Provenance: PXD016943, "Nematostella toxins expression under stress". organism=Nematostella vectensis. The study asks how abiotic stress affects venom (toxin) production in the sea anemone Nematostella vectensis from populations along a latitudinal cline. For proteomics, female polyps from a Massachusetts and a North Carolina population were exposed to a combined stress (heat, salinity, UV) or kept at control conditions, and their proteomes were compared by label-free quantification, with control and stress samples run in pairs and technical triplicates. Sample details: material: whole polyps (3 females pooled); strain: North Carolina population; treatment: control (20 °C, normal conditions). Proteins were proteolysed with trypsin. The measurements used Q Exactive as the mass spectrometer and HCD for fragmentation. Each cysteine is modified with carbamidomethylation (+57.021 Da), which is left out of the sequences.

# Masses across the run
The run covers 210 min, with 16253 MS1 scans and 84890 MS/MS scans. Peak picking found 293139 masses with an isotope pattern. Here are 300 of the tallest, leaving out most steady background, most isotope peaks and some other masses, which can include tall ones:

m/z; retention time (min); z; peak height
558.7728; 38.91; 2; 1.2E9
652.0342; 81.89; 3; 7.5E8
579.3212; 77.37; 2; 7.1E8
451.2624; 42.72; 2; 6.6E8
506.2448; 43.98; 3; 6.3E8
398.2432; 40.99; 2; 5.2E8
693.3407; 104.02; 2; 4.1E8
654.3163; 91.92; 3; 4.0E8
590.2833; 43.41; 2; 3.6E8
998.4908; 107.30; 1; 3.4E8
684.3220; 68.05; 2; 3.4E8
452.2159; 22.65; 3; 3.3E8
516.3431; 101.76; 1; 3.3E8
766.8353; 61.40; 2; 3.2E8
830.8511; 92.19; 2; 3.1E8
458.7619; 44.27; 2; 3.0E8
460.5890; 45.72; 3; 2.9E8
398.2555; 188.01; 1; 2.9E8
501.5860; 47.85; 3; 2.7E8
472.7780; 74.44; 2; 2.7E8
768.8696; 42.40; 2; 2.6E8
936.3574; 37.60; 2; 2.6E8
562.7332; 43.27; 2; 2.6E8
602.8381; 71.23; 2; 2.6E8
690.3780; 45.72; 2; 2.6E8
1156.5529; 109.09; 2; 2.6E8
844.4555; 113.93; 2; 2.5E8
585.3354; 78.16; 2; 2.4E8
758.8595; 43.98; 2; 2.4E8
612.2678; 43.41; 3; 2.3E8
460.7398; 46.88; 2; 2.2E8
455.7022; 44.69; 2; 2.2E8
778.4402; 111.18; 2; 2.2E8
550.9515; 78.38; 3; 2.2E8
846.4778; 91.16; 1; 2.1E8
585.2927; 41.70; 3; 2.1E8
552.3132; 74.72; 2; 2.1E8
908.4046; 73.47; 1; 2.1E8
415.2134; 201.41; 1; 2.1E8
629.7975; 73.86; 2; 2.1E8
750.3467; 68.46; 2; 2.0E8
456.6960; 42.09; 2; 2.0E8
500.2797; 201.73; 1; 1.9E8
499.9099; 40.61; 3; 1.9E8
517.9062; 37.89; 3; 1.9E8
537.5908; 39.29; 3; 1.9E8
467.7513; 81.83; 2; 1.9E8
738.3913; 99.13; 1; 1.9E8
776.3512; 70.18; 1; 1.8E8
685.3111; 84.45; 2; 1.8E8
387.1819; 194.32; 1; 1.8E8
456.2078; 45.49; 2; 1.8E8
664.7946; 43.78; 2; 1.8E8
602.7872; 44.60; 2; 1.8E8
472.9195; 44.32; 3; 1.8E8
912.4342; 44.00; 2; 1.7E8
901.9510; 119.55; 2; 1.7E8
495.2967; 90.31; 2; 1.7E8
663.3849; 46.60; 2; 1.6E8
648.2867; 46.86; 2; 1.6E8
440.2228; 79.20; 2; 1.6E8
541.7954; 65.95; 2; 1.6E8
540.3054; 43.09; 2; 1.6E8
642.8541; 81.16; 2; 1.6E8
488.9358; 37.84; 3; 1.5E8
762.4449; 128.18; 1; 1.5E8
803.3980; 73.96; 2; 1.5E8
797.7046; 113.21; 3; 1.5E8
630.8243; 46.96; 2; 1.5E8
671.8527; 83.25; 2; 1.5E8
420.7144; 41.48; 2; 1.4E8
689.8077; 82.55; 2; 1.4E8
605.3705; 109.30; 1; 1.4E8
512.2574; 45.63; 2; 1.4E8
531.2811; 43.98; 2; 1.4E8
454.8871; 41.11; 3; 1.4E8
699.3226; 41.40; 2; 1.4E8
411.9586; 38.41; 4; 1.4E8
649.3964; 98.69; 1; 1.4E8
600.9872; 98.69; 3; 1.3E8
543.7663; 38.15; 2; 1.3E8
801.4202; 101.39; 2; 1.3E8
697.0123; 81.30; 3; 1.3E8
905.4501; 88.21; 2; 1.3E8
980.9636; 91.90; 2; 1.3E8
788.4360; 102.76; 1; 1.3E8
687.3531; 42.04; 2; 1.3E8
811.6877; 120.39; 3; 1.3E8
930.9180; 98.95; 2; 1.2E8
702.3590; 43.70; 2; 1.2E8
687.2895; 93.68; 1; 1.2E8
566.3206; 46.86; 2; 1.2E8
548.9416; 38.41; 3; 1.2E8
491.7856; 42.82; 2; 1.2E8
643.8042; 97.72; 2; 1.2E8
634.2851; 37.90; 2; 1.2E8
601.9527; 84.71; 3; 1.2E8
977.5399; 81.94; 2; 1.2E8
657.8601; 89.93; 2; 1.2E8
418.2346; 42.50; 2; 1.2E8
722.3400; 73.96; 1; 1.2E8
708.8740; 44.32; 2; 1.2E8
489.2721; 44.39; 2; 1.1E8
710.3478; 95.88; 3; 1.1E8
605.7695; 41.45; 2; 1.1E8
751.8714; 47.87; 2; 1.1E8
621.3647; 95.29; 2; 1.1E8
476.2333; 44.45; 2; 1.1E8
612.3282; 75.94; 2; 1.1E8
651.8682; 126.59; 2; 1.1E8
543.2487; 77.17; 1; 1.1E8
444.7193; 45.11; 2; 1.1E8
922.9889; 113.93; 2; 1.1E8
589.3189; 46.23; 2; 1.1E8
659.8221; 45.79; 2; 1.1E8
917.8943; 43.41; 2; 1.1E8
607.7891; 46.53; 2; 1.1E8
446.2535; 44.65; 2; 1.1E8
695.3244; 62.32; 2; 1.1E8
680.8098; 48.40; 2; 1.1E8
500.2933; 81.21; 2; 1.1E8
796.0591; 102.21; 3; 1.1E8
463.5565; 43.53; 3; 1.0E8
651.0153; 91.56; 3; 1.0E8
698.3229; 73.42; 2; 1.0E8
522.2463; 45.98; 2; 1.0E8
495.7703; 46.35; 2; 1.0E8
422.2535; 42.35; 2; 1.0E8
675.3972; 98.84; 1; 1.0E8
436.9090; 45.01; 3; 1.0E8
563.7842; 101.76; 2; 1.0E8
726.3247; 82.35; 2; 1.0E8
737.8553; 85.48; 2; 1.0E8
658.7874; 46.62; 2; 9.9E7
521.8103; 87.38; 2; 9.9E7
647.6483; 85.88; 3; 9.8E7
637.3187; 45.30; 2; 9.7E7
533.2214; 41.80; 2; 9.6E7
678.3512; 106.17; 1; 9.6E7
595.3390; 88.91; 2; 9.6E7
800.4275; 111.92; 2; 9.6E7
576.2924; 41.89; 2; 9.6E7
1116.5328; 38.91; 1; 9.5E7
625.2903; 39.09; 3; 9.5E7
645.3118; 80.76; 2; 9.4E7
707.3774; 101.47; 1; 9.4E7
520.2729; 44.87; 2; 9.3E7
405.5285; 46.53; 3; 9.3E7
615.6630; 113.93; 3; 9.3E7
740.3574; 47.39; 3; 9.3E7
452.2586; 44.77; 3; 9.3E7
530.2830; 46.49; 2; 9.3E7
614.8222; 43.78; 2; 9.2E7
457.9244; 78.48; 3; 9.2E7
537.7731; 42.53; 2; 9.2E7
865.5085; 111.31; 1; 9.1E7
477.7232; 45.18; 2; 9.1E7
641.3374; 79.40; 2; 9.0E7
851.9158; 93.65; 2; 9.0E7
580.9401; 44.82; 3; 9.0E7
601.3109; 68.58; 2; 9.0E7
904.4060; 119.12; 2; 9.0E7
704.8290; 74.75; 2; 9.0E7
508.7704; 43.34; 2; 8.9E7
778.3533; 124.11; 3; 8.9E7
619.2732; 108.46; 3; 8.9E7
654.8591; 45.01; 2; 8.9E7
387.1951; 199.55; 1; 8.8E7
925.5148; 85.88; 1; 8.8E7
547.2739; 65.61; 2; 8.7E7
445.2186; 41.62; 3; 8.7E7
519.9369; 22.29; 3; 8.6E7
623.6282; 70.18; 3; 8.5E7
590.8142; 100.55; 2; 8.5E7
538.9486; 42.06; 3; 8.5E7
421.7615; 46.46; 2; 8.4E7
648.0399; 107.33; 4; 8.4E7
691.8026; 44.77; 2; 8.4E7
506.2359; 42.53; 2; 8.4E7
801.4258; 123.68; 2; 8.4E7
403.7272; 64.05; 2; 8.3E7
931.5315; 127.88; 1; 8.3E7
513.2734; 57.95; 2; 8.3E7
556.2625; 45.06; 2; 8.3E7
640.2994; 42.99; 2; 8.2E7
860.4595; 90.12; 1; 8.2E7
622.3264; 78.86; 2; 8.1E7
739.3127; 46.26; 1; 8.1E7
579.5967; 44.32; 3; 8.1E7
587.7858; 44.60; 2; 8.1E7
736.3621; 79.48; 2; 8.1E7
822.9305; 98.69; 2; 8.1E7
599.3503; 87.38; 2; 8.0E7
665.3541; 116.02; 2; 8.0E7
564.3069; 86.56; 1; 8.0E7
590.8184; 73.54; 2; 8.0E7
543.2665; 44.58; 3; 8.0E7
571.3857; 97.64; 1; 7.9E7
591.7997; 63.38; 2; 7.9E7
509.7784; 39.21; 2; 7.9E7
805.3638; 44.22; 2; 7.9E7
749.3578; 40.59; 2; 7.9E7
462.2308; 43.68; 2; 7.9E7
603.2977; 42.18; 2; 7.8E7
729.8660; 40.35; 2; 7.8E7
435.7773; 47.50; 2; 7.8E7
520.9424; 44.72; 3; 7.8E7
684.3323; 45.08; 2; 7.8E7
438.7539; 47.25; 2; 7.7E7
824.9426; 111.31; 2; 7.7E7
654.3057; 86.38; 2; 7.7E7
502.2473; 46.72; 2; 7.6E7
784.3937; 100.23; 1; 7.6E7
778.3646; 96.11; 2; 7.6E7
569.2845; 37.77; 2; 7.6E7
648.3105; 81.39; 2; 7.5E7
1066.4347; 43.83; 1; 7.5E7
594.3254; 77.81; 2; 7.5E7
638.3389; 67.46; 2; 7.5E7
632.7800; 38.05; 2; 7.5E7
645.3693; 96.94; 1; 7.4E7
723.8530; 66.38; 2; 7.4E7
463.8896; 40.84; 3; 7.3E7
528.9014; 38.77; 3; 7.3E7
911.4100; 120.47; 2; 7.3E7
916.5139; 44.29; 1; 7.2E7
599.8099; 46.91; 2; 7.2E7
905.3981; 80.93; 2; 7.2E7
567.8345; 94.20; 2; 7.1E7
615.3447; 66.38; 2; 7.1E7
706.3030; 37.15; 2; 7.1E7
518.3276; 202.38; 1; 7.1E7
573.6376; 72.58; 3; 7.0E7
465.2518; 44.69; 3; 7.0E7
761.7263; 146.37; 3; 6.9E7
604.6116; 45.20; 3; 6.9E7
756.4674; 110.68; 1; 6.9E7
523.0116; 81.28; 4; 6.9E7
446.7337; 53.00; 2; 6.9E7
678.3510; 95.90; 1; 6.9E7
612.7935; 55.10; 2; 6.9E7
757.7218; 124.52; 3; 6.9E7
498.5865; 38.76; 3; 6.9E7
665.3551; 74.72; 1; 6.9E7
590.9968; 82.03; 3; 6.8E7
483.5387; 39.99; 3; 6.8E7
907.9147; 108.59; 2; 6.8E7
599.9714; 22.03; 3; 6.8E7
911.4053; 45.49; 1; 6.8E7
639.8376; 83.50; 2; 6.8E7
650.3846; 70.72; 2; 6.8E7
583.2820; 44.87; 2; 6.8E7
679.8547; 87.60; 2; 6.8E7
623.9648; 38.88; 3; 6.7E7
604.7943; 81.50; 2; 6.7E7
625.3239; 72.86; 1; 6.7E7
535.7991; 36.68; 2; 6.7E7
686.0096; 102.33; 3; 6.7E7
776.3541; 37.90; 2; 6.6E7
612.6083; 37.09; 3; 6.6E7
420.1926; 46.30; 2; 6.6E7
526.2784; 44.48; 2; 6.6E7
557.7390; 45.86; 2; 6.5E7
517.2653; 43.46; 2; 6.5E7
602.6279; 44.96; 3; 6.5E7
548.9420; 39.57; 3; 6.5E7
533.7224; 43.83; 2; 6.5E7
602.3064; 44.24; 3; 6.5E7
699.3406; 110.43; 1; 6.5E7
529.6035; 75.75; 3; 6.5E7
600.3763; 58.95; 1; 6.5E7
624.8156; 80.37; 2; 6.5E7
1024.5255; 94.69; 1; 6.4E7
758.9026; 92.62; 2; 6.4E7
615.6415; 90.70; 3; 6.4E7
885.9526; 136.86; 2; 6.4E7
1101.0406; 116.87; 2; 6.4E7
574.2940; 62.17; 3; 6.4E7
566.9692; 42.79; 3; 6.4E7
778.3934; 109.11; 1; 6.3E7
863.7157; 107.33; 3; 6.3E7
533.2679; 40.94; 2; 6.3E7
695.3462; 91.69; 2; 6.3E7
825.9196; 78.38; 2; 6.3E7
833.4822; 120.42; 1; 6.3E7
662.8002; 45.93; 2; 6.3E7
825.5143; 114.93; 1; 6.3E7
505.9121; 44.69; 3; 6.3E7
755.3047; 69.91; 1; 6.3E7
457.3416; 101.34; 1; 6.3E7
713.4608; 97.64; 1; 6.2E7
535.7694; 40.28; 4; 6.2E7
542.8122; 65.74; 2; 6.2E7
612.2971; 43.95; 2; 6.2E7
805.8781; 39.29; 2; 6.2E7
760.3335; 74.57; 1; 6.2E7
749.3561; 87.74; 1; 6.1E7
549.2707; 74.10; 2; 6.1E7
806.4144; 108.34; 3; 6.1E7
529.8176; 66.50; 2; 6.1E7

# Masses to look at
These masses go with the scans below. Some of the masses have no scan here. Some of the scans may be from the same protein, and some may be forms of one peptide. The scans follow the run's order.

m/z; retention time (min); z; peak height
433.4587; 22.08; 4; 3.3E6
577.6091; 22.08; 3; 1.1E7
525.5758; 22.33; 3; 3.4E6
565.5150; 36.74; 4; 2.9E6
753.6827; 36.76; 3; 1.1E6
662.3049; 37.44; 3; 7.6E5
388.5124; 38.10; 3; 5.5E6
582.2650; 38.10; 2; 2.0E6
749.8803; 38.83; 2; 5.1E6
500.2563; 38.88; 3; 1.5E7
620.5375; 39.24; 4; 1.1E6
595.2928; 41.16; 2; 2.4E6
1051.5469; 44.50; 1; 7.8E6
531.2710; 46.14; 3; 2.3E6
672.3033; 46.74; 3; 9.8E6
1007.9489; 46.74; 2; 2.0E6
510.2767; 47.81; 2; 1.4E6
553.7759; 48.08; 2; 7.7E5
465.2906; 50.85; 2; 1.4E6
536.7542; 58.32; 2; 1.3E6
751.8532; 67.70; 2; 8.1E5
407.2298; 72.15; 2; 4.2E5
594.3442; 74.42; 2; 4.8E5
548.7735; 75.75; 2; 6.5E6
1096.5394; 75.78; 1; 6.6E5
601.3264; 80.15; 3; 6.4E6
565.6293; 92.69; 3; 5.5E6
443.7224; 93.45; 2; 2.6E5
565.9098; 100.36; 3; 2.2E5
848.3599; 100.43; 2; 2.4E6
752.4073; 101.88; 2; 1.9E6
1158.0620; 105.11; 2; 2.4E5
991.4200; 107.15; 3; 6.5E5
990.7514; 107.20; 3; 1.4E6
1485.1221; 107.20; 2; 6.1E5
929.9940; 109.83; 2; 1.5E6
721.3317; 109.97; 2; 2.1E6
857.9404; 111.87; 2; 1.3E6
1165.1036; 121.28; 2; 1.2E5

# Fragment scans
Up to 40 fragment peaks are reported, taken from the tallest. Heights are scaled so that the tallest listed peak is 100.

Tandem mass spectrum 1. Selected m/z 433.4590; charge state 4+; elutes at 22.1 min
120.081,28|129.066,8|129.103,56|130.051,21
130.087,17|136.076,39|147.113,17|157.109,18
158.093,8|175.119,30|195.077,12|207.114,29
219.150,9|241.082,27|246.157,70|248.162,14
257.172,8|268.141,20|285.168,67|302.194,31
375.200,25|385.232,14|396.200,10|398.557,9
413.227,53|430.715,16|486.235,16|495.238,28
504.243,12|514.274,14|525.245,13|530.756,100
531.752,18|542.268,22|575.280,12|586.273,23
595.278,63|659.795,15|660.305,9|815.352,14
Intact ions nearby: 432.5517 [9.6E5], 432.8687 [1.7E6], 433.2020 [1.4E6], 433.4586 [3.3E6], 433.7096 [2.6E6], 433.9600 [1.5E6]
Possible identities: {"RQQEEAEREAEEAR": 0.99}
Source protein: SH3 domain-containing protein (NEMVEDRAFT_v1g79346, A7RF47)
Annotated peaks: 175.119 [y1]; 246.157 [y2]; 375.200 [y3]; 504.243 [y4]; 575.280 [y5]; 430.715 [y7++]; 495.238 [y8++]; 530.756 [y9++]; 595.278 [y10++]; 659.795 [y11++]; 285.168 [b2]; 413.227 [b3]; 207.114 [b3++]; 542.268 [b4]; 157.109 [y1-H2O]; 158.093 [y1-NH3]; 486.235 [y4-H2O]; 586.273 [y10-H2O++]; 268.141 [b2-NH3]; 396.200 [b3-NH3]; 525.245 [b4-NH3]; 257.172 [a2]; 385.232 [a3]; 514.274 [a4]

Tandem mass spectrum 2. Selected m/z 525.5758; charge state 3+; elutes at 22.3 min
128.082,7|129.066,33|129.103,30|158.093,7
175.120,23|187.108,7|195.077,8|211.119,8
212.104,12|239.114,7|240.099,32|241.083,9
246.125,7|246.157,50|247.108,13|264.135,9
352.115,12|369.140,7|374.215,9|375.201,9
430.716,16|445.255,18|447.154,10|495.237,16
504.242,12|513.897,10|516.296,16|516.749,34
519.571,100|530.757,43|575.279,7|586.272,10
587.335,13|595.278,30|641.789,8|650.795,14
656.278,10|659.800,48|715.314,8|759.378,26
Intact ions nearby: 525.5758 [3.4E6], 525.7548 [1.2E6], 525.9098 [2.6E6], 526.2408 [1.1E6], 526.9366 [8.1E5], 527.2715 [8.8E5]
Relative to scan 1, the neutral mass is about 156.10 Da lighter. Recurring here: scan 1's y3, y4, y5, y7++, y8++, y9++, y10++ and y11++.
Possible identities: {"QQEEAEREAEEAR": 0.99}
Source protein: SH3 domain-containing protein (NEMVEDRAFT_v1g79346, A7RF47)
Annotated peaks: 175.120 [y1]; 246.157 [y2]; 375.201 [y3]; 504.242 [y4]; 575.279 [y5]; 430.716 [y7++]; 495.237 [y8++]; 530.757 [y9++]; 595.278 [y10++]; 659.800 [y11++]; 158.093 [y1-NH3]; 586.272 [y10-H2O++]; 650.795 [y11-H2O++]; 715.314 [y12-NH3++]; 239.114 [b2-H2O]; 240.099 [b2-NH3]; 369.140 [b3-NH3]; 656.278 [b11-H2O++]; 519.571 [parent-H2O+++]

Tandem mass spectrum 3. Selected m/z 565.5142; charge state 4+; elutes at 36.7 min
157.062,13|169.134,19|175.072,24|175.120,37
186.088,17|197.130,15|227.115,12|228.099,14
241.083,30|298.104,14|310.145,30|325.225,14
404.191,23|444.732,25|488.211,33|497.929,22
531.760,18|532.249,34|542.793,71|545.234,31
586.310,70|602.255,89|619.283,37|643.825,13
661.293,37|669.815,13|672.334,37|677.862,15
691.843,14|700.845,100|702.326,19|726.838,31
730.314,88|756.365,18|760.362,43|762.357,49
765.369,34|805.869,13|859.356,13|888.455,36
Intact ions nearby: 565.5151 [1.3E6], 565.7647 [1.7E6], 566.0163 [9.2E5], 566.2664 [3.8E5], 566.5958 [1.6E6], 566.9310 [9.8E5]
Possible identities: {"SREDGGQEGGDSPVKVEQGGDR": 0.99}
Source protein: Hyaluronan/mRNA-binding protein domain-containing protein (NEMVEDRAFT_v1g240667, A7RTY8)
Annotated peaks: 175.120 [y1]; 404.191 [y4]; 532.249 [y5]; 661.293 [y6]; 760.362 [y7]; 888.455 [y8]; 444.732 [y8++]; 542.793 [y10++]; 586.310 [y11++]; 643.825 [y12++]; 672.334 [y13++]; 700.845 [y14++]; 765.369 [y15++]; 488.211 [b4]; 545.234 [b5]; 602.255 [b6]; 730.314 [b7]; 859.356 [b8]; 619.283 [b18+++]; 691.843 [y14-H2O++]; 756.365 [y15-H2O++]; 227.115 [b2-NH3]; 169.134 [internal PV-CO]; 186.088 [internal GQ]; 197.130 [internal PV]; 325.225 [internal PVK]

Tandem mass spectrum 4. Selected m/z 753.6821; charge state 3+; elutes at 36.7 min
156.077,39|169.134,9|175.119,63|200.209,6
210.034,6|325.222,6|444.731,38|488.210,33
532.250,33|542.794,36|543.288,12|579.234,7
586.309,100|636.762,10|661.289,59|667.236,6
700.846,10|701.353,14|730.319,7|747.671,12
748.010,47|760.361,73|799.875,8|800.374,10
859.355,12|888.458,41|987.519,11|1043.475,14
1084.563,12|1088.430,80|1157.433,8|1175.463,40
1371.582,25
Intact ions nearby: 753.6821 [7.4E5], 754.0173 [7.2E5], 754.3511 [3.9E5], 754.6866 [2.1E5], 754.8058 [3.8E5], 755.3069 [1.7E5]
The same neutral mass as scan 3, in a different charge state and at about the same time. Recurring here: that scan's y5, y6, y7, y8, y8++, y10++, y11++ and y14++.
Possible identities: {"SREDGGQEGGDSPVKVEQGGDR": 0.99}
Source protein: Hyaluronan/mRNA-binding protein domain-containing protein (NEMVEDRAFT_v1g240667, A7RTY8)
Annotated peaks: 175.119 [y1]; 532.250 [y5]; 661.289 [y6]; 760.361 [y7]; 888.458 [y8]; 444.731 [y8++]; 987.519 [y9]; 1084.563 [y10]; 542.794 [y10++]; 586.309 [y11++]; 700.846 [y14++]; 488.210 [b4]; 730.319 [b7]; 859.355 [b8]; 1088.430 [b11]; 1175.463 [b12]; 636.762 [b13++]; 1371.582 [b14]; 799.875 [b16++]; 1157.433 [b12-H2O]; 579.234 [b12-H2O++]; 747.671 [parent-H2O+++]; 748.010 [parent-NH3+++]; 325.222 [internal PVK]; 701.353 [y14++ M+1]; 800.374 [b16++ M+1]

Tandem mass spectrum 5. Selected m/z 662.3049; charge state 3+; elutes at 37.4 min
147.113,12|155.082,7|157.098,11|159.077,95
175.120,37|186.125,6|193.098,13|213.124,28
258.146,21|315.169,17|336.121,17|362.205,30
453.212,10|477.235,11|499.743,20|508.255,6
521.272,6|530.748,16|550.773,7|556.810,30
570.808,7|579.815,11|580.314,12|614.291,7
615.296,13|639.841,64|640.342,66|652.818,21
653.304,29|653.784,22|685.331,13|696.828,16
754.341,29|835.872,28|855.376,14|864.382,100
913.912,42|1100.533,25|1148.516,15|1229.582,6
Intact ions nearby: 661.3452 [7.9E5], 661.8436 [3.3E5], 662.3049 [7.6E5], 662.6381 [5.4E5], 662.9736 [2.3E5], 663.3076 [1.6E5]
Possible identities: {"SAVGYDYEGKTEAHDSQK": 0.99}
Source protein: SH3 domain-containing protein (NEMVEDRAFT_v1g79346, A7RF47)
Annotated peaks: 147.113 [y1]; 362.205 [y3]; 477.235 [y4]; 614.291 [y5]; 685.331 [y6]; 1100.533 [y10]; 550.773 [y10++]; 1229.582 [y11]; 615.296 [y11++]; 696.828 [y12++]; 754.341 [y13++]; 835.872 [y14++]; 864.382 [y15++]; 913.912 [y16++]; 159.077 [b2]; 258.146 [b3]; 315.169 [b4]; 855.376 [y15-H2O++]; 157.098 [internal VG]; 186.125 [internal GK]; 336.121 [internal GYD]

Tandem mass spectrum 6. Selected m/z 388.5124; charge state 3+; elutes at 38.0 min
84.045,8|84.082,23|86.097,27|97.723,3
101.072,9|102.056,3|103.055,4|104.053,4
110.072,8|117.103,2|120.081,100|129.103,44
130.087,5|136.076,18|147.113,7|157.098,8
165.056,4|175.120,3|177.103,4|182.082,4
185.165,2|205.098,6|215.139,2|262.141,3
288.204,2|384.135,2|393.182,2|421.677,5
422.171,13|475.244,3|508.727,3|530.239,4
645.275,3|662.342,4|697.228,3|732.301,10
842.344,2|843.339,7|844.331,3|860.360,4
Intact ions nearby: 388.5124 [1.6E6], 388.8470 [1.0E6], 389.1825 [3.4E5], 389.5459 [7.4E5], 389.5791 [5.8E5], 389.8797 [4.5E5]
Possible identities: {"FGVQSDHMDK": 0.99}
Source protein: SH3 domain-containing protein (NEMVEDRAFT_v1g79346, A7RF47)
Annotated peaks: 147.113 [y1]; 262.141 [y2]; 393.182 [y3]; 530.239 [y4]; 645.275 [y5]; 732.301 [y6]; 860.360 [y7]; 508.727 [y9++]; 205.098 [b2]; 129.103 [y1-H2O]; 130.087 [y1-NH3]; 842.344 [y7-H2O]; 843.339 [y7-NH3]; 421.677 [y7-H2O++]; 422.171 [y7-NH3++]; 177.103 [a2]; 157.098 [internal GV]; 384.135 [internal DHM]; 84.045 [Imm-Q-NH3]; 84.082 [Imm-K-NH3]; 101.072 [Imm-Q]; 104.053 [Imm-M]; 110.072 [Imm-H]; 120.081 [Imm-F]

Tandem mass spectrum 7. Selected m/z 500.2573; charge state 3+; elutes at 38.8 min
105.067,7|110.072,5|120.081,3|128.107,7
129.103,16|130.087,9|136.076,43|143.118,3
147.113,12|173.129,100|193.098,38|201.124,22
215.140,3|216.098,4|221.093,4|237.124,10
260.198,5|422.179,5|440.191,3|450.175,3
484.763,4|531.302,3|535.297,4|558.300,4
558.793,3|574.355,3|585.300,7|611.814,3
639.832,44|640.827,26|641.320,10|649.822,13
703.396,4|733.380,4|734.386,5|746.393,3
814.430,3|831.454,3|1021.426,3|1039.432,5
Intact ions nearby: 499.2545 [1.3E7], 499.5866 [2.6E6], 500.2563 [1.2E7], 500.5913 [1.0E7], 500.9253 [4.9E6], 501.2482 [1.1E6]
Possible identities: {"TVEGSGHQESLNIK": 0.99}
Source protein: SH3 domain-containing protein (NEMVEDRAFT_v1g79346, A7RF47)
Annotated peaks: 147.113 [y1]; 260.198 [y2]; 574.355 [y5]; 703.396 [y6]; 831.454 [y7]; 484.763 [y8++]; 585.300 [y11++]; 649.822 [y12++]; 201.124 [b2]; 129.103 [y1-H2O]; 130.087 [y1-NH3]; 814.430 [y7-NH3]; 173.129 [a2]; 110.072 [Imm-H]

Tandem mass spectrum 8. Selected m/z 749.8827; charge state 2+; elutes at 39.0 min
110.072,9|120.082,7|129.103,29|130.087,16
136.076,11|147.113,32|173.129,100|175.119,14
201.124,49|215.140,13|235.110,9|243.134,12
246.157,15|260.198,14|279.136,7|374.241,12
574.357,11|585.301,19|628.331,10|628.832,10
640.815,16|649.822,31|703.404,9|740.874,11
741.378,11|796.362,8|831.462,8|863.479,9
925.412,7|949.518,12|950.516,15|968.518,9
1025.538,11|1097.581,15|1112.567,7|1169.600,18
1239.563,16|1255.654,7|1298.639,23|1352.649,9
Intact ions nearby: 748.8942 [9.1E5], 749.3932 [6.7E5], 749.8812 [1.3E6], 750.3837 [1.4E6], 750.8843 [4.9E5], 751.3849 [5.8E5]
The same neutral mass as scan 7, in a different charge state and at about the same time. The peaks in common include that scan's b2, y1, y2, y5, y6, y7, y11++ and y12++.
Possible identities: {"TVEGSGHQESLNIK": 0.99}
Source protein: SH3 domain-containing protein (NEMVEDRAFT_v1g79346, A7RF47)
Annotated peaks: 147.113 [y1]; 260.198 [y2]; 374.241 [y3]; 574.357 [y5]; 703.404 [y6]; 831.462 [y7]; 968.518 [y8]; 1025.538 [y9]; 1112.567 [y10]; 1169.600 [y11]; 585.301 [y11++]; 1298.639 [y12]; 649.822 [y12++]; 201.124 [b2]; 796.362 [b8]; 925.412 [b9]; 1239.563 [b12]; 1352.649 [b13]; 129.103 [y1-H2O]; 130.087 [y1-NH3]; 950.516 [y8-H2O]; 640.815 [y12-H2O++]; 173.129 [a2]; 740.874 [parent-H2O++]; 110.072 [Imm-H]; 741.378 [parent-H2O++ M+1]

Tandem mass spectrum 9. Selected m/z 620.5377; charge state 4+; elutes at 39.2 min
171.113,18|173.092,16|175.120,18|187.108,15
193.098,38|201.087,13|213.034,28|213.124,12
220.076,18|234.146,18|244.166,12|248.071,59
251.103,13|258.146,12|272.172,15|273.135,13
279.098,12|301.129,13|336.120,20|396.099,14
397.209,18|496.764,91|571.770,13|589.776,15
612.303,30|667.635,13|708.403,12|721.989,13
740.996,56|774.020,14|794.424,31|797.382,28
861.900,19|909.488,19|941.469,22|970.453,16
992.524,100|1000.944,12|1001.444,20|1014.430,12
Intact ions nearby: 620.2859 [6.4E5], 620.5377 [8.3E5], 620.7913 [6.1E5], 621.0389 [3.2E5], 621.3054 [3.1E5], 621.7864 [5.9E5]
Possible identities: {"SAVGYDYEGKTEAHDSQKDYSK isolated at M+1": 0.90}
Source protein: SH3 domain-containing protein (NEMVEDRAFT_v1g79346, A7RF47)
Annotated peaks: 234.146 [y2]; 397.209 [y3]; 970.453 [y8]; 589.776 [y10++]; 797.382 [y14++]; 861.900 [y15++]; 1000.944 [y17++]; 667.635 [y17+++]; 721.989 [y18+++]; 740.996 [y19+++]; 774.020 [y20+++]; 258.146 [b3]; 336.120 [internal GYD]; 1001.444 [y17++ M+1]

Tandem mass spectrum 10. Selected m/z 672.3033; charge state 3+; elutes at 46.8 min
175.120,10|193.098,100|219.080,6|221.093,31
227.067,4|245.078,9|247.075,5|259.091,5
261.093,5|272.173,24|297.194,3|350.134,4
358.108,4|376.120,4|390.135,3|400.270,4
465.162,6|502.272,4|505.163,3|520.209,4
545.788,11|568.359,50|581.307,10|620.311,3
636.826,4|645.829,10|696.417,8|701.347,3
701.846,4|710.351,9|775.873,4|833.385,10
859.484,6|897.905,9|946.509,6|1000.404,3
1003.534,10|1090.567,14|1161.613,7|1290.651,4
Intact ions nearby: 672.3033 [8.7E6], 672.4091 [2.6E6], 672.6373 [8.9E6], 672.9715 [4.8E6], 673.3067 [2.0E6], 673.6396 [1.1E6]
Possible identities: {"GYEDMEEASGSYQPAKPR": 0.99}
Source protein: SH3 domain-containing protein (NEMVEDRAFT_v1g79346, A7RF47)
Annotated peaks: 175.120 [y1]; 272.173 [y2]; 400.270 [y3]; 568.359 [y5]; 696.417 [y6]; 859.484 [y7]; 946.509 [y8]; 1003.534 [y9]; 502.272 [y9++]; 1090.567 [y10]; 545.788 [y10++]; 1161.613 [y11]; 581.307 [y11++]; 1290.651 [y12]; 645.829 [y12++]; 710.351 [y13++]; 775.873 [y14++]; 833.385 [y15++]; 897.905 [y16++]; 221.093 [b2]; 350.134 [b3]; 465.162 [b4]; 636.826 [y12-H2O++]; 701.347 [y13-H2O++]; 193.098 [a2]; 219.080 [internal DM-CO]; 227.067 [internal ED-H2O]; 245.078 [internal ED]; 247.075 [internal DM]; 261.093 [internal ME]; 297.194 [internal PAK]; 358.108 [internal EDM-H2O]; 376.120 [internal EDM]; 390.135 [internal MEE]; 505.163 [internal EDME]; 701.846 [y13-H2O++ M+1]

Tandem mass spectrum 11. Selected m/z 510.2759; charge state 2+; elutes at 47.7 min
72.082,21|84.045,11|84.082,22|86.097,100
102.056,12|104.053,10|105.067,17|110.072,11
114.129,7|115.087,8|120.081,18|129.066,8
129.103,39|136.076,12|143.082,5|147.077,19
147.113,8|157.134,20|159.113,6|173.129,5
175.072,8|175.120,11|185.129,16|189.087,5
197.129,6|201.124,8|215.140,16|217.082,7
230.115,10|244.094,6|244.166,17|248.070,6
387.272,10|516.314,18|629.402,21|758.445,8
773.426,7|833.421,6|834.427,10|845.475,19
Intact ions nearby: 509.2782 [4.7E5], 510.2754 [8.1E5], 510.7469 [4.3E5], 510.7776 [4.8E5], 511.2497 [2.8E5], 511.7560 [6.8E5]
Possible identities: {"SSSELEIVR": 0.99}
Source protein: Beta-centractin (NEMVEDRAFT_v1g159077, A7RID7)
Annotated peaks: 175.120 [y1]; 387.272 [y3]; 516.314 [y4]; 629.402 [y5]; 758.445 [y6]; 845.475 [y7]; 175.072 [b2]; 244.094 [b3-H2O]; 147.077 [a2]; 189.087 [internal SE-CO]; 217.082 [internal SE]; 72.082 [Imm-V]; 84.045 [Imm-E-H2O]; 86.097 [Imm-L/I]; 102.056 [Imm-E]

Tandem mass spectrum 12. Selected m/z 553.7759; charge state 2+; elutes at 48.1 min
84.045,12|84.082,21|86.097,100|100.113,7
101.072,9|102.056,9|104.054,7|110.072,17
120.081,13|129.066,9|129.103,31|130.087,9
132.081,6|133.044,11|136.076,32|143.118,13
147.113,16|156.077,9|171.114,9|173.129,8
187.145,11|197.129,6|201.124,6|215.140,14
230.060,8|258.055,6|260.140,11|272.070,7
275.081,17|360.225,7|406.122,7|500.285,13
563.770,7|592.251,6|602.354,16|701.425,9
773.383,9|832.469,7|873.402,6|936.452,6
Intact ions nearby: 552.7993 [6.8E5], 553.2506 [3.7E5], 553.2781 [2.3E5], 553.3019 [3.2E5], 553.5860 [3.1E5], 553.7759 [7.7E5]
Possible identities: {"CNMVLENVK": 0.99}
Source protein: Small nuclear ribonucleoprotein Sm D2 (NEMVEDRAFT_v1g247177, A7SSP8)
Annotated peaks: 147.113 [y1]; 360.225 [y3]; 602.354 [y5]; 701.425 [y6]; 832.469 [y7]; 275.081 [b2]; 406.122 [b3]; 129.103 [y1-H2O]; 130.087 [y1-NH3]; 258.055 [b2-NH3]; 133.044 [a1]; 84.045 [Imm-E-H2O]; 84.082 [Imm-K-NH3]; 86.097 [Imm-L/I]; 102.056 [Imm-E]; 104.054 [Imm-M]

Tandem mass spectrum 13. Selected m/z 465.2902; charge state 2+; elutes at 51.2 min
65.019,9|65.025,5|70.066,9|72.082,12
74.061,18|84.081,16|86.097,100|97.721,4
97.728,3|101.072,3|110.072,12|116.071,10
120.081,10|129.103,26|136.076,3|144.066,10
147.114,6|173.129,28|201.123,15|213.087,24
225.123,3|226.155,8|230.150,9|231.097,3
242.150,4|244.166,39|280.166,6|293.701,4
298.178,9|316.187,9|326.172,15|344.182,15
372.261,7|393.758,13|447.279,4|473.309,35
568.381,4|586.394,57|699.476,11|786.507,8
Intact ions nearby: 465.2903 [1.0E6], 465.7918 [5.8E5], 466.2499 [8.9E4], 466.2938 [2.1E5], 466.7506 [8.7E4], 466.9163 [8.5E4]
Possible identities: {"(+42.01)-TSLLTKPK": 0.99}
Source protein: Small nuclear ribonucleoprotein Sm D2 (NEMVEDRAFT_v1g247177, A7SSP8)
Annotated peaks: 147.114 [y1]; 244.166 [y2]; 372.261 [y3]; 473.309 [y4]; 586.394 [y5]; 293.701 [y5++]; 699.476 [y6]; 786.507 [y7]; 393.758 [y7++]; 144.066 [b1]; 231.097 [b2]; 344.182 [b3]; 129.103 [y1-H2O]; 226.155 [y2-H2O]; 568.381 [y5-H2O]; 213.087 [b2-H2O]; 326.172 [b3-H2O]; 116.071 [a1]; 316.187 [a3]; 173.129 [internal SL-CO]; 201.123 [internal SL]; 230.150 [internal TK]; 70.066 [Imm-P]; 74.061 [Imm-T]; 84.081 [Imm-K-NH3]; 86.097 [Imm-L/I]

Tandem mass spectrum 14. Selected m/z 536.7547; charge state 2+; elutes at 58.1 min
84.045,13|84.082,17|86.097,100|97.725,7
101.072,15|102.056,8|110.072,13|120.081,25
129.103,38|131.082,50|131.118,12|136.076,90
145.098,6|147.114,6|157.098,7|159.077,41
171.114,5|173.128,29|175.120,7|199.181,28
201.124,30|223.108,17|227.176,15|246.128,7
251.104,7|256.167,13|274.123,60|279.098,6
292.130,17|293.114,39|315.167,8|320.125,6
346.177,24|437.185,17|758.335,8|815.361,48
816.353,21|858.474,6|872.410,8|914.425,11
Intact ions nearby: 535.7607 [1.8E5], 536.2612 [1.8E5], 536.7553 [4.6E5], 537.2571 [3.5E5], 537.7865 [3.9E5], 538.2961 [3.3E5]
Possible identities: {"SAVGFDYEGK": 0.90}
Source protein: SH3 domain-containing protein (NEMVEDRAFT_v1g79346, A7RF47)
Annotated peaks: 147.114 [y1]; 758.335 [y6]; 815.361 [y7]; 914.425 [y8]; 159.077 [b2]; 315.167 [b4]; 129.103 [y1-H2O]; 131.082 [a2]; 320.125 [internal GFD]; 84.045 [Imm-E-H2O]; 84.082 [Imm-K-NH3]; 102.056 [Imm-E]; 120.081 [Imm-F]; 136.076 [Imm-Y]

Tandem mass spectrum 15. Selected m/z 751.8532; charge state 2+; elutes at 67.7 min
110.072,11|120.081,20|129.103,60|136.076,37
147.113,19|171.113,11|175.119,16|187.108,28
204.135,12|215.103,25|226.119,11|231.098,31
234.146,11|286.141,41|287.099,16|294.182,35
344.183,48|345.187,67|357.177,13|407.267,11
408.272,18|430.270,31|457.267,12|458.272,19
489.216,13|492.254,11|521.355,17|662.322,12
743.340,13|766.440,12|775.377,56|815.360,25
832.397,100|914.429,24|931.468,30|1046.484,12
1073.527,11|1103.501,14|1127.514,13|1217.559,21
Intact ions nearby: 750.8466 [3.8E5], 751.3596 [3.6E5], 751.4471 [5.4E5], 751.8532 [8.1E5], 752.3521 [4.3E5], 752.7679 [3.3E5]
Possible identities: {"MDKNVVGFDYEGK isolated at M+1": 0.70, "MDKN(+0.98)VVGFDYEGK": 0.20}
The 1 Da shift has two readings: isotope or deamidation.
Source protein: SH3 domain-containing protein (NEMVEDRAFT_v1g79346, A7RF47)
Annotated peaks, taking the likeliest candidate: 147.113 [y1]; 204.135 [y2]; 815.360 [y7]; 914.429 [y8]; 489.216 [b4]; 344.183 [b6++]; 129.103 [y1-H2O]; 187.108 [y2-NH3]; 120.081 [Imm-F]; 136.076 [Imm-Y]

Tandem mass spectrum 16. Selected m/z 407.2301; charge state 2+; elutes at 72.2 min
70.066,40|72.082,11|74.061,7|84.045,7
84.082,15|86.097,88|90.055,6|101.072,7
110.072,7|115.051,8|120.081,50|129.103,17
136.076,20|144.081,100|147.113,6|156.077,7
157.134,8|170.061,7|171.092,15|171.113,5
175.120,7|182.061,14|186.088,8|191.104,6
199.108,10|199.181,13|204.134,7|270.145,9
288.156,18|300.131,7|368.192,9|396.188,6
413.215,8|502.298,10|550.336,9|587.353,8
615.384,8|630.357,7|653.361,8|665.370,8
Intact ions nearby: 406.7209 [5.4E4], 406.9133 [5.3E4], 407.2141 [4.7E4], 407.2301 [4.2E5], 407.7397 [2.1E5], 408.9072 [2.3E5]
Possible identities: not identified

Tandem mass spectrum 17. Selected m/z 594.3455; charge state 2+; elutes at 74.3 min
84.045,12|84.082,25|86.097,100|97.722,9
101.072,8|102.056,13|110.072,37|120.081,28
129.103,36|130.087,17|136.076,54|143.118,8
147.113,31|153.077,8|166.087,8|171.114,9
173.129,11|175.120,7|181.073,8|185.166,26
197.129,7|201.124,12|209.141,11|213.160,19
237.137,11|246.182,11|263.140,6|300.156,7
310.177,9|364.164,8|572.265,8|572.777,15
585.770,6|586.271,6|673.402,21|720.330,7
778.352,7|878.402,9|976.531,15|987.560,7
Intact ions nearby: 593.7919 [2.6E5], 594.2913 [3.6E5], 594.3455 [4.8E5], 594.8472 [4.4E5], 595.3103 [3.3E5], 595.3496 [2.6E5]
Possible identities: {"ISSNLGLNTIR": 0.40, "anything else": 0.60}
Source protein: ADP-ribosylation factor-like protein 3 (NEMVEDRAFT_v1g218041, A7SVC4), if the peptide is right
Annotated peaks: 175.120 [y1]; 673.402 [y6]; 987.560 [y9]; 201.124 [b2]; 173.129 [a2]; 86.097 [Imm-L/I]

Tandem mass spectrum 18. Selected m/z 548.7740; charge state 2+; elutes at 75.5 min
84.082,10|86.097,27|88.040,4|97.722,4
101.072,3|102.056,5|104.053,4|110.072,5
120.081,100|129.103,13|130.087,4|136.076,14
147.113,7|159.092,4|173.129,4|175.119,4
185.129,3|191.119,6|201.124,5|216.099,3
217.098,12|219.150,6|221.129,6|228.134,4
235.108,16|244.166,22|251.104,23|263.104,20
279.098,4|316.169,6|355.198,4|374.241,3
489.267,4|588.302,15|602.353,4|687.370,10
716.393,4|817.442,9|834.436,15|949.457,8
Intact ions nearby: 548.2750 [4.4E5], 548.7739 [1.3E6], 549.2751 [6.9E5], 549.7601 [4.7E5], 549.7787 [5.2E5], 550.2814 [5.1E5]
Possible identities: {"FDFVNTEPK": 0.99}
Source protein: Hyaluronan/mRNA-binding protein domain-containing protein (NEMVEDRAFT_v1g240667, A7RTY8)
Annotated peaks: 147.113 [y1]; 244.166 [y2]; 588.302 [y5]; 687.370 [y6]; 834.436 [y7]; 949.457 [y8]; 263.104 [b2]; 129.103 [y1-H2O]; 130.087 [y1-NH3]; 355.198 [y3-H2O]; 235.108 [a2]; 216.099 [internal NT]; 84.082 [Imm-K-NH3]; 88.040 [Imm-D]; 102.056 [Imm-E]; 120.081 [Imm-F]

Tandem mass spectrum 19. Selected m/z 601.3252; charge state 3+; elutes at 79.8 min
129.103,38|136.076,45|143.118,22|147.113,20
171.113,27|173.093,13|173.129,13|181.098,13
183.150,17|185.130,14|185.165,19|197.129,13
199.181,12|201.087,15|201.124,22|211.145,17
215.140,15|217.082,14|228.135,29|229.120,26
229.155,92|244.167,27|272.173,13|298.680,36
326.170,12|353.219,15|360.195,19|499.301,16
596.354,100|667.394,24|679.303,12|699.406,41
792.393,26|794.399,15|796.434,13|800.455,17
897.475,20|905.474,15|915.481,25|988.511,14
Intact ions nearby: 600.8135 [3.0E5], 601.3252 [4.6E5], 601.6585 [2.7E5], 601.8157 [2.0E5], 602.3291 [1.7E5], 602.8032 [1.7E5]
Possible identities: {"SEEHPVLLTEAPLNPR": 0.99}
Source protein: Beta-centractin (NEMVEDRAFT_v1g159077, A7RID7)
Annotated peaks: 272.173 [y2]; 499.301 [y4]; 596.354 [y5]; 298.680 [y5++]; 667.394 [y6]; 796.434 [y7]; 897.475 [y8]; 217.082 [b2]; 679.303 [b6]; 792.393 [b7]; 905.474 [b8]; 988.511 [b9-H2O]

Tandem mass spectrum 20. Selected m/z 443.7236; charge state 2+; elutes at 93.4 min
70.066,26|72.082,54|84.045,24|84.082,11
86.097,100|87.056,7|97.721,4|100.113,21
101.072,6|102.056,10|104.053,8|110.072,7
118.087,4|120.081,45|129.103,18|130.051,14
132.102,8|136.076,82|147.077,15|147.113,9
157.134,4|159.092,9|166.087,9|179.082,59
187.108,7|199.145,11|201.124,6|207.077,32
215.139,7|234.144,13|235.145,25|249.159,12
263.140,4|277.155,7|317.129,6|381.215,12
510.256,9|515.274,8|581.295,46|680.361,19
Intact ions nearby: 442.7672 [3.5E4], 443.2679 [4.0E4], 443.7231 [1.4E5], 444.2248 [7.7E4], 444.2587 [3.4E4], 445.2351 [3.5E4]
Possible identities: unidentified

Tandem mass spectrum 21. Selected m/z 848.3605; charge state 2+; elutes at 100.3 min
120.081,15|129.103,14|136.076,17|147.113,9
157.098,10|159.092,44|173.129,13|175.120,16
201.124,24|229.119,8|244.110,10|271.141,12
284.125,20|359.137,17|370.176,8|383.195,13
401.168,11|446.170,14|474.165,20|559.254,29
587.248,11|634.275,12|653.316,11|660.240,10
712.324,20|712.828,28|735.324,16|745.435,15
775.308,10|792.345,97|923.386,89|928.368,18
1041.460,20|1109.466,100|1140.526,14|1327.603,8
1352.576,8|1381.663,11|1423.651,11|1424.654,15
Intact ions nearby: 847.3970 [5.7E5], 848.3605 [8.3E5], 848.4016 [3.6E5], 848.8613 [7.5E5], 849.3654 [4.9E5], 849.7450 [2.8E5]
Possible identities: {"IDDGWWMGTCNGQR": 0.99}
Source protein: SH3 domain-containing protein (NEMVEDRAFT_v1g79346, A7RF47)
Annotated peaks: 175.120 [y1]; 634.275 [y5]; 735.324 [y6]; 792.345 [y7]; 923.386 [y8]; 1109.466 [y9]; 1352.576 [y11]; 229.119 [b2]; 401.168 [b4]; 587.248 [b5]; 201.124 [a2]; 559.254 [a5]; 244.110 [internal GW]; 359.137 [internal DGW]; 474.165 [internal DDGW]; 159.092 [Imm-W]

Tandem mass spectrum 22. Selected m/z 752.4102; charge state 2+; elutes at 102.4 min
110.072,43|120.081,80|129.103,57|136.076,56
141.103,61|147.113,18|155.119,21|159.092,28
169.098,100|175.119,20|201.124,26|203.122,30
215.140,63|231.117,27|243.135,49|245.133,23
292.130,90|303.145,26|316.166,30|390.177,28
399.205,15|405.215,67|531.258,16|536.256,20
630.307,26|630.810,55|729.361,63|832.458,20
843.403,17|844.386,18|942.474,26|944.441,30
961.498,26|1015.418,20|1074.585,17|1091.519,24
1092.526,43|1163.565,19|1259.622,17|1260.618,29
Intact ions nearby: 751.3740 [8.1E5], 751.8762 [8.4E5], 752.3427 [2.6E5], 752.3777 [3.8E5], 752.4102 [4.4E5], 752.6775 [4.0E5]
Possible identities: {"VMAGALEGDVFIGPK": 0.90}
Source protein: Beta-centractin (NEMVEDRAFT_v1g159077, A7RID7)
Annotated peaks: 147.113 [y1]; 832.458 [y8]; 961.498 [y9]; 1074.585 [y10]; 231.117 [b2]; 729.361 [b8]; 844.386 [b9]; 1260.618 [b13]; 129.103 [y1-H2O]; 203.122 [a2]; 120.081 [Imm-F]

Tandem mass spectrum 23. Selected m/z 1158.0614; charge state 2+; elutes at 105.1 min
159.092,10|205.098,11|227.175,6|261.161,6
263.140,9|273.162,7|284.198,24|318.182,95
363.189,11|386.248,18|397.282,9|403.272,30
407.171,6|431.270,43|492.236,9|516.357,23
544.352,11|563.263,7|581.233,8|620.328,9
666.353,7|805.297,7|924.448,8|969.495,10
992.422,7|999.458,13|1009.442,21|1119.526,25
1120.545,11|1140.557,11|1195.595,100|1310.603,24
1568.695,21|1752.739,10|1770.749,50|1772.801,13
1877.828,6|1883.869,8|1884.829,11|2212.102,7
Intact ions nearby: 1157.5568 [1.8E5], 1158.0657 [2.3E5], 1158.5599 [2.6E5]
Possible identities: {"FGLLLSDEEDPETTFKESEK isolated at M+1": 0.99}
Source protein: Hyaluronan/mRNA-binding protein domain-containing protein (NEMVEDRAFT_v1g240667, A7RTY8)
Annotated peaks: 363.189 [y3]; 492.236 [y4]; 620.328 [y5]; 969.495 [y8]; 1195.595 [y10]; 1310.603 [y11]; 1568.695 [y13]; 1770.749 [y15]; 1883.869 [y16]; 205.098 [b2]; 318.182 [b3]; 431.270 [b4]; 544.352 [b5]; 1119.526 [b10]; 1752.739 [y15-H2O]; 403.272 [a4]; 516.357 [a5]; 227.175 [internal LL]; 284.198 [internal GLL]; 397.282 [internal GLLL]

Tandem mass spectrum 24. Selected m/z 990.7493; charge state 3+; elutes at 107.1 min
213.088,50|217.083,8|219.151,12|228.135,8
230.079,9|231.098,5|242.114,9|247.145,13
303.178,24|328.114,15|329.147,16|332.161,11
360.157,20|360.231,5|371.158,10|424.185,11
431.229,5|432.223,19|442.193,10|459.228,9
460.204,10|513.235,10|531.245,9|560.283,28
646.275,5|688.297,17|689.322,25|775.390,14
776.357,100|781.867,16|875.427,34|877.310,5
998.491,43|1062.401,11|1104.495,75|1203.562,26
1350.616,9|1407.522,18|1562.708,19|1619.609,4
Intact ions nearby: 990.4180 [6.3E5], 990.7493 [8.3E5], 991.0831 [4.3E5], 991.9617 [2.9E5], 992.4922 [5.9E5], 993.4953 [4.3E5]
Possible identities: {"ASTEAADDDWETDPDFVNDVSEQEQR isolated at M+1": 0.99}
Source protein: SH3 domain-containing protein (NEMVEDRAFT_v1g79346, A7RF47)
Annotated peaks: 303.178 [y2]; 432.223 [y3]; 560.283 [y4]; 689.322 [y5]; 776.357 [y6]; 875.427 [y7]; 1104.495 [y9]; 1203.562 [y10]; 1350.616 [y11]; 1562.708 [y13]; 781.867 [y13++]; 460.204 [b5]; 531.245 [b6]; 646.275 [b7]; 1062.401 [b10]; 1407.522 [b13]; 1619.609 [b15]; 242.114 [b3-H2O]; 371.158 [b4-H2O]; 442.193 [b5-H2O]; 513.235 [b6-H2O]; 213.088 [internal DP]; 217.083 [internal TD]; 219.151 [internal FV-CO]; 230.079 [internal ND]; 231.098 [internal TE]; 247.145 [internal FV]; 328.114 [internal DPD]; 329.147 [internal VND]; 360.157 [internal PDF]; 459.228 [internal PDFV]; 688.297 [internal PDFVND]

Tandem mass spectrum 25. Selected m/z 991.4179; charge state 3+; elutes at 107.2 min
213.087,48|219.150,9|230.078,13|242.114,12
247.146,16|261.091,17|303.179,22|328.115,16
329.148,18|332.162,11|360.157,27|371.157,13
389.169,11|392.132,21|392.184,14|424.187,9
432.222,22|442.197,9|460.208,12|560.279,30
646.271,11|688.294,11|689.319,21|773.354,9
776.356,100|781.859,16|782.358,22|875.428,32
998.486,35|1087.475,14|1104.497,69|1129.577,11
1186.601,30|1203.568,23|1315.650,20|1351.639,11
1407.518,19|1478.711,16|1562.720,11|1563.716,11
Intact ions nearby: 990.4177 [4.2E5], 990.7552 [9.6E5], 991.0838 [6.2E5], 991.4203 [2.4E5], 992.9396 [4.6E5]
Possible identities: {"ASTEAADDDWETDPDFVNDVSEQEQR isolated at M+3": 0.90}
Source protein: SH3 domain-containing protein (NEMVEDRAFT_v1g79346, A7RF47)
Annotated peaks: 303.179 [y2]; 432.222 [y3]; 560.279 [y4]; 689.319 [y5]; 776.356 [y6]; 875.428 [y7]; 1104.497 [y9]; 1203.568 [y10]; 1562.720 [y13]; 781.859 [y13++]; 389.169 [b4]; 460.208 [b5]; 646.271 [b7]; 1407.518 [b13]; 1087.475 [y9-NH3]; 773.354 [y13-NH3++]; 242.114 [b3-H2O]; 371.157 [b4-H2O]; 442.197 [b5-H2O]; 213.087 [internal DP]; 219.150 [internal FV-CO]; 230.078 [internal ND]; 247.146 [internal FV]; 328.115 [internal DPD]; 329.148 [internal VND]; 360.157 [internal PDF]; 688.294 [internal PDFVND]; 782.358 [y13++ M+1]; 1563.716 [y13 M+1]

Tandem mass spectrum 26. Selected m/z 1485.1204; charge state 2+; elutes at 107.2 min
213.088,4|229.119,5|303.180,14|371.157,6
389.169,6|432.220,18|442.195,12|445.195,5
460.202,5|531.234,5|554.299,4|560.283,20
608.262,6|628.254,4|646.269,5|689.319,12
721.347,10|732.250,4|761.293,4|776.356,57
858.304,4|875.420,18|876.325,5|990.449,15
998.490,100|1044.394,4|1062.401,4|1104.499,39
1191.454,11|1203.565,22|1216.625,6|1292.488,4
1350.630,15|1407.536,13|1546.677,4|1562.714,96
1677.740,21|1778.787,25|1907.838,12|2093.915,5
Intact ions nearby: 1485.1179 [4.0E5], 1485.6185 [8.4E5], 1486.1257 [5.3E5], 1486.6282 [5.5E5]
Possible identities: {"ASTEAADDDWETDPDFVNDVSEQEQR": 0.99}
Source protein: SH3 domain-containing protein (NEMVEDRAFT_v1g79346, A7RF47)
Annotated peaks: 303.180 [y2]; 432.220 [y3]; 560.283 [y4]; 689.319 [y5]; 776.356 [y6]; 875.420 [y7]; 990.449 [y8]; 1104.499 [y9]; 1203.565 [y10]; 1350.630 [y11]; 1562.714 [y13]; 1677.740 [y14]; 1778.787 [y15]; 1907.838 [y16]; 2093.915 [y17]; 389.169 [b4]; 460.202 [b5]; 531.234 [b6]; 646.269 [b7]; 761.293 [b8]; 876.325 [b9]; 1062.401 [b10]; 1191.454 [b11]; 1292.488 [b12]; 1407.536 [b13]; 371.157 [b4-H2O]; 442.195 [b5-H2O]; 628.254 [b7-H2O]; 858.304 [b9-H2O]; 1044.394 [b10-H2O]; 213.088 [internal DP]

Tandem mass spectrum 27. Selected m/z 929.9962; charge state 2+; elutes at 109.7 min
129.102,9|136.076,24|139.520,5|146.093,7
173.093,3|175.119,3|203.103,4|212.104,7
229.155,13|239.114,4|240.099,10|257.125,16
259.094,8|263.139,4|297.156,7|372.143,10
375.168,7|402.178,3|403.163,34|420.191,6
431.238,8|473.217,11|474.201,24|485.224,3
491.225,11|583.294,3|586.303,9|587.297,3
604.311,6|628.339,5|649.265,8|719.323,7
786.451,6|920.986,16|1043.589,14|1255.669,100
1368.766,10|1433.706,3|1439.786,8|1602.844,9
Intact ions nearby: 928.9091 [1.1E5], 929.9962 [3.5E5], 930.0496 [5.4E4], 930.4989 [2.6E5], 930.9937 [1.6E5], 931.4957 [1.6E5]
Possible identities: {"QQYALPDGSIIEIGQAR": 0.99}
Source protein: Beta-centractin (NEMVEDRAFT_v1g159077, A7RID7)
Annotated peaks: 175.119 [y1]; 431.238 [y4]; 786.451 [y7]; 1043.589 [y10]; 1255.669 [y12]; 628.339 [y12++]; 1439.786 [y14]; 1602.844 [y15]; 257.125 [b2]; 420.191 [b3]; 491.225 [b4]; 604.311 [b5]; 239.114 [b2-H2O]; 240.099 [b2-NH3]; 402.178 [b3-H2O]; 403.163 [b3-NH3]; 473.217 [b4-H2O]; 474.201 [b4-NH3]; 586.303 [b5-H2O]; 920.986 [parent-H2O++]; 136.076 [Imm-Y]

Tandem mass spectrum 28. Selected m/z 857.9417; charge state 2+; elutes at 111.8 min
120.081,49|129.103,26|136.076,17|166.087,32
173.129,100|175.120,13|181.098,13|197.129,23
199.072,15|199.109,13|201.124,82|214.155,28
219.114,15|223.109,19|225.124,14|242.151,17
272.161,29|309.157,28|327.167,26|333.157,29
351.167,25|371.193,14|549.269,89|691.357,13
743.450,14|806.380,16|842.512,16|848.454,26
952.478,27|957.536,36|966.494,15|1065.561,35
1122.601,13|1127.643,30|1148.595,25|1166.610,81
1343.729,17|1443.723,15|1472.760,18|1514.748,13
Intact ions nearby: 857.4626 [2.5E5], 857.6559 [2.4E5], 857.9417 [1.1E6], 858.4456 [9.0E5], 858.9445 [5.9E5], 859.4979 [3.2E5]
Possible identities: {"SLASEDVLHITPTQGF": 0.99}
Source protein: ADP-ribosylation factor-like protein 3 (NEMVEDRAFT_v1g218041, A7SVC4)
Annotated peaks: 166.087 [y1]; 223.109 [y2]; 351.167 [y3]; 549.269 [y5]; 1443.723 [y13]; 1514.748 [y14]; 201.124 [b2]; 272.161 [b3]; 952.478 [b9]; 1065.561 [b10]; 1166.610 [b11]; 333.157 [y3-H2O]; 1148.595 [b11-H2O]; 173.129 [a2]; 181.098 [internal TP-H2O]; 199.109 [internal TP]; 309.157 [internal PTQ-H2O]; 327.167 [internal PTQ]; 120.081 [Imm-F]

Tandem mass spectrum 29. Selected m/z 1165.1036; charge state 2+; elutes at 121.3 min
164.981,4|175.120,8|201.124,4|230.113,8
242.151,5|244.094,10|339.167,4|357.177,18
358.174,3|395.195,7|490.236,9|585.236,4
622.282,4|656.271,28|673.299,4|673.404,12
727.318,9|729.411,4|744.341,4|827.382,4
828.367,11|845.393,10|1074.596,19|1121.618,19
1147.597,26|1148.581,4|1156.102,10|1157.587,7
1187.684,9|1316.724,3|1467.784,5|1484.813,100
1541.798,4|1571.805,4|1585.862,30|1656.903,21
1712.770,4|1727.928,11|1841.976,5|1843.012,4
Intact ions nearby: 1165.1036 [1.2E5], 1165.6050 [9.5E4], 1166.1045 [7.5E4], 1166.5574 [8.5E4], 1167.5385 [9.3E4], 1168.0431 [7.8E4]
Possible identities: {"QDLMNAATPAEISSNLGLNTIR": 0.99}
Source protein: ADP-ribosylation factor-like protein 3 (NEMVEDRAFT_v1g218041, A7SVC4)
Annotated peaks: 175.120 [y1]; 673.404 [y6]; 1074.596 [y10]; 1187.684 [y11]; 1316.724 [y12]; 1484.813 [y14]; 1585.862 [y15]; 1656.903 [y16]; 1727.928 [y17]; 1841.976 [y18]; 244.094 [b2]; 357.177 [b3]; 673.299 [b6]; 744.341 [b7]; 845.393 [b8]; 1467.784 [y14-NH3]; 339.167 [b3-H2O]; 585.236 [b5-NH3]; 656.271 [b6-NH3]; 727.318 [b7-NH3]; 827.382 [b8-H2O]; 828.367 [b8-NH3]; 1156.102 [parent-H2O++]; 201.124 [internal IS]; 358.174 [internal NAAT]

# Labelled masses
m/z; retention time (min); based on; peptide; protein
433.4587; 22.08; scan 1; RQQEEAEREAEEAR; SH3 domain-containing protein (A7RF47)
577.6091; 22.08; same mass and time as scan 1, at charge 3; RQQEEAEREAEEAR; SH3 domain-containing protein (A7RF47)
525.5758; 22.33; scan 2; QQEEAEREAEEAR; SH3 domain-containing protein (A7RF47)
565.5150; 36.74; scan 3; SREDGGQEGGDSPVKVEQGGDR; Hyaluronan/mRNA-binding protein domain-containing protein (A7RTY8)
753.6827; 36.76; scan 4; SREDGGQEGGDSPVKVEQGGDR; Hyaluronan/mRNA-binding protein domain-containing protein (A7RTY8)
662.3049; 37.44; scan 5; SAVGYDYEGKTEAHDSQK; SH3 domain-containing protein (A7RF47)
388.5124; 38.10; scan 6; FGVQSDHMDK; SH3 domain-containing protein (A7RF47)
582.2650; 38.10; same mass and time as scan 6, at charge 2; FGVQSDHMDK; SH3 domain-containing protein (A7RF47)
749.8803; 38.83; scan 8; TVEGSGHQESLNIK; SH3 domain-containing protein (A7RF47)
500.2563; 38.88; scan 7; TVEGSGHQESLNIK; SH3 domain-containing protein (A7RF47)
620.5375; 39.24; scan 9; SAVGYDYEGKTEAHDSQKDYSK isolated at M+1; SH3 domain-containing protein (A7RF47)
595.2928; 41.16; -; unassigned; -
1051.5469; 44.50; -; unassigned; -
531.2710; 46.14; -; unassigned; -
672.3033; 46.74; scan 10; GYEDMEEASGSYQPAKPR; SH3 domain-containing protein (A7RF47)
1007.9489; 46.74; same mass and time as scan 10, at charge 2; GYEDMEEASGSYQPAKPR; SH3 domain-containing protein (A7RF47)
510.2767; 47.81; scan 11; SSSELEIVR; Beta-centractin (A7RID7)
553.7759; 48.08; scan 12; CNMVLENVK; Small nuclear ribonucleoprotein Sm D2 (A7SSP8)
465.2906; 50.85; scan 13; (+42.01)-TSLLTKPK; Small nuclear ribonucleoprotein Sm D2 (A7SSP8)
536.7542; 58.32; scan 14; SAVGFDYEGK; SH3 domain-containing protein (A7RF47)
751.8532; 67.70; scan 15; MDKNVVGFDYEGK isolated at M+1 (uncertain); SH3 domain-containing protein (A7RF47)
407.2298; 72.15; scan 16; unassigned; -
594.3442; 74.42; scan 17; ISSNLGLNTIR (only a guess); ADP-ribosylation factor-like protein 3 (A7SVC4), if the peptide is right
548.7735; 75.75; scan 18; FDFVNTEPK; Hyaluronan/mRNA-binding protein domain-containing protein (A7RTY8)
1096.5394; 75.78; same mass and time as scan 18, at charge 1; FDFVNTEPK; Hyaluronan/mRNA-binding protein domain-containing protein (A7RTY8)
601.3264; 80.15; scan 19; SEEHPVLLTEAPLNPR; Beta-centractin (A7RID7)
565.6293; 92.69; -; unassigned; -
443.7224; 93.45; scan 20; unassigned; -
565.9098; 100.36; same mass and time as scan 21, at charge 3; IDDGWWMGTCNGQR; SH3 domain-containing protein (A7RF47)
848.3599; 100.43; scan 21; IDDGWWMGTCNGQR; SH3 domain-containing protein (A7RF47)
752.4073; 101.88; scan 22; VMAGALEGDVFIGPK; Beta-centractin (A7RID7)
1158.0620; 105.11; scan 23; FGLLLSDEEDPETTFKESEK isolated at M+1; Hyaluronan/mRNA-binding protein domain-containing protein (A7RTY8)
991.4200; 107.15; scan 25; ASTEAADDDWETDPDFVNDVSEQEQR isolated at M+3; SH3 domain-containing protein (A7RF47)
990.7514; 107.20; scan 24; ASTEAADDDWETDPDFVNDVSEQEQR isolated at M+1; SH3 domain-containing protein (A7RF47)
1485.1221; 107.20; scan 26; ASTEAADDDWETDPDFVNDVSEQEQR; SH3 domain-containing protein (A7RF47)
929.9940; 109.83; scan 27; QQYALPDGSIIEIGQAR; Beta-centractin (A7RID7)
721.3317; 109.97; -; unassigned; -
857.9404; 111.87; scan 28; SLASEDVLHITPTQGF; ADP-ribosylation factor-like protein 3 (A7SVC4)
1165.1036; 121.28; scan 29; QDLMNAATPAEISSNLGLNTIR; ADP-ribosylation factor-like protein 3 (A7SVC4)

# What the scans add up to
- Scans 1, 2, 5, 6, 7, 8, 9, 10, 14, 15, 21, 24, 25 and 26: 11 peptides of SH3 domain-containing protein (NEMVEDRAFT_v1g79346, A7RF47). These scans cover residues 10-35, 40-53, 92-104, 206-227, 243-252, 270-279, 320-337, 394-407 and 509-522 of its 534 residues.
- Scans 3, 4, 18 and 23: 3 peptides of Hyaluronan/mRNA-binding protein domain-containing protein (NEMVEDRAFT_v1g240667, A7RTY8). These scans cover residues 14-33, 118-139 and 336-344 of its 405 residues.
- Scans 11, 19, 22 and 27: 4 peptides of Beta-centractin (NEMVEDRAFT_v1g159077, A7RID7). These scans cover residues 47-61, 103-118, 207-215 and 239-255 of its 376 residues.
- Scans 12 and 13: 2 peptides of Small nuclear ribonucleoprotein Sm D2 (NEMVEDRAFT_v1g247177, A7SSP8). These scans cover residues 2-9 and 64-72 of its 119 residues.
- Scans 28 and 29: 2 peptides of ADP-ribosylation factor-like protein 3 (NEMVEDRAFT_v1g218041, A7SVC4). These scans cover residues 36-51 and 129-150 of its 181 residues. Scan 17 may belong here too.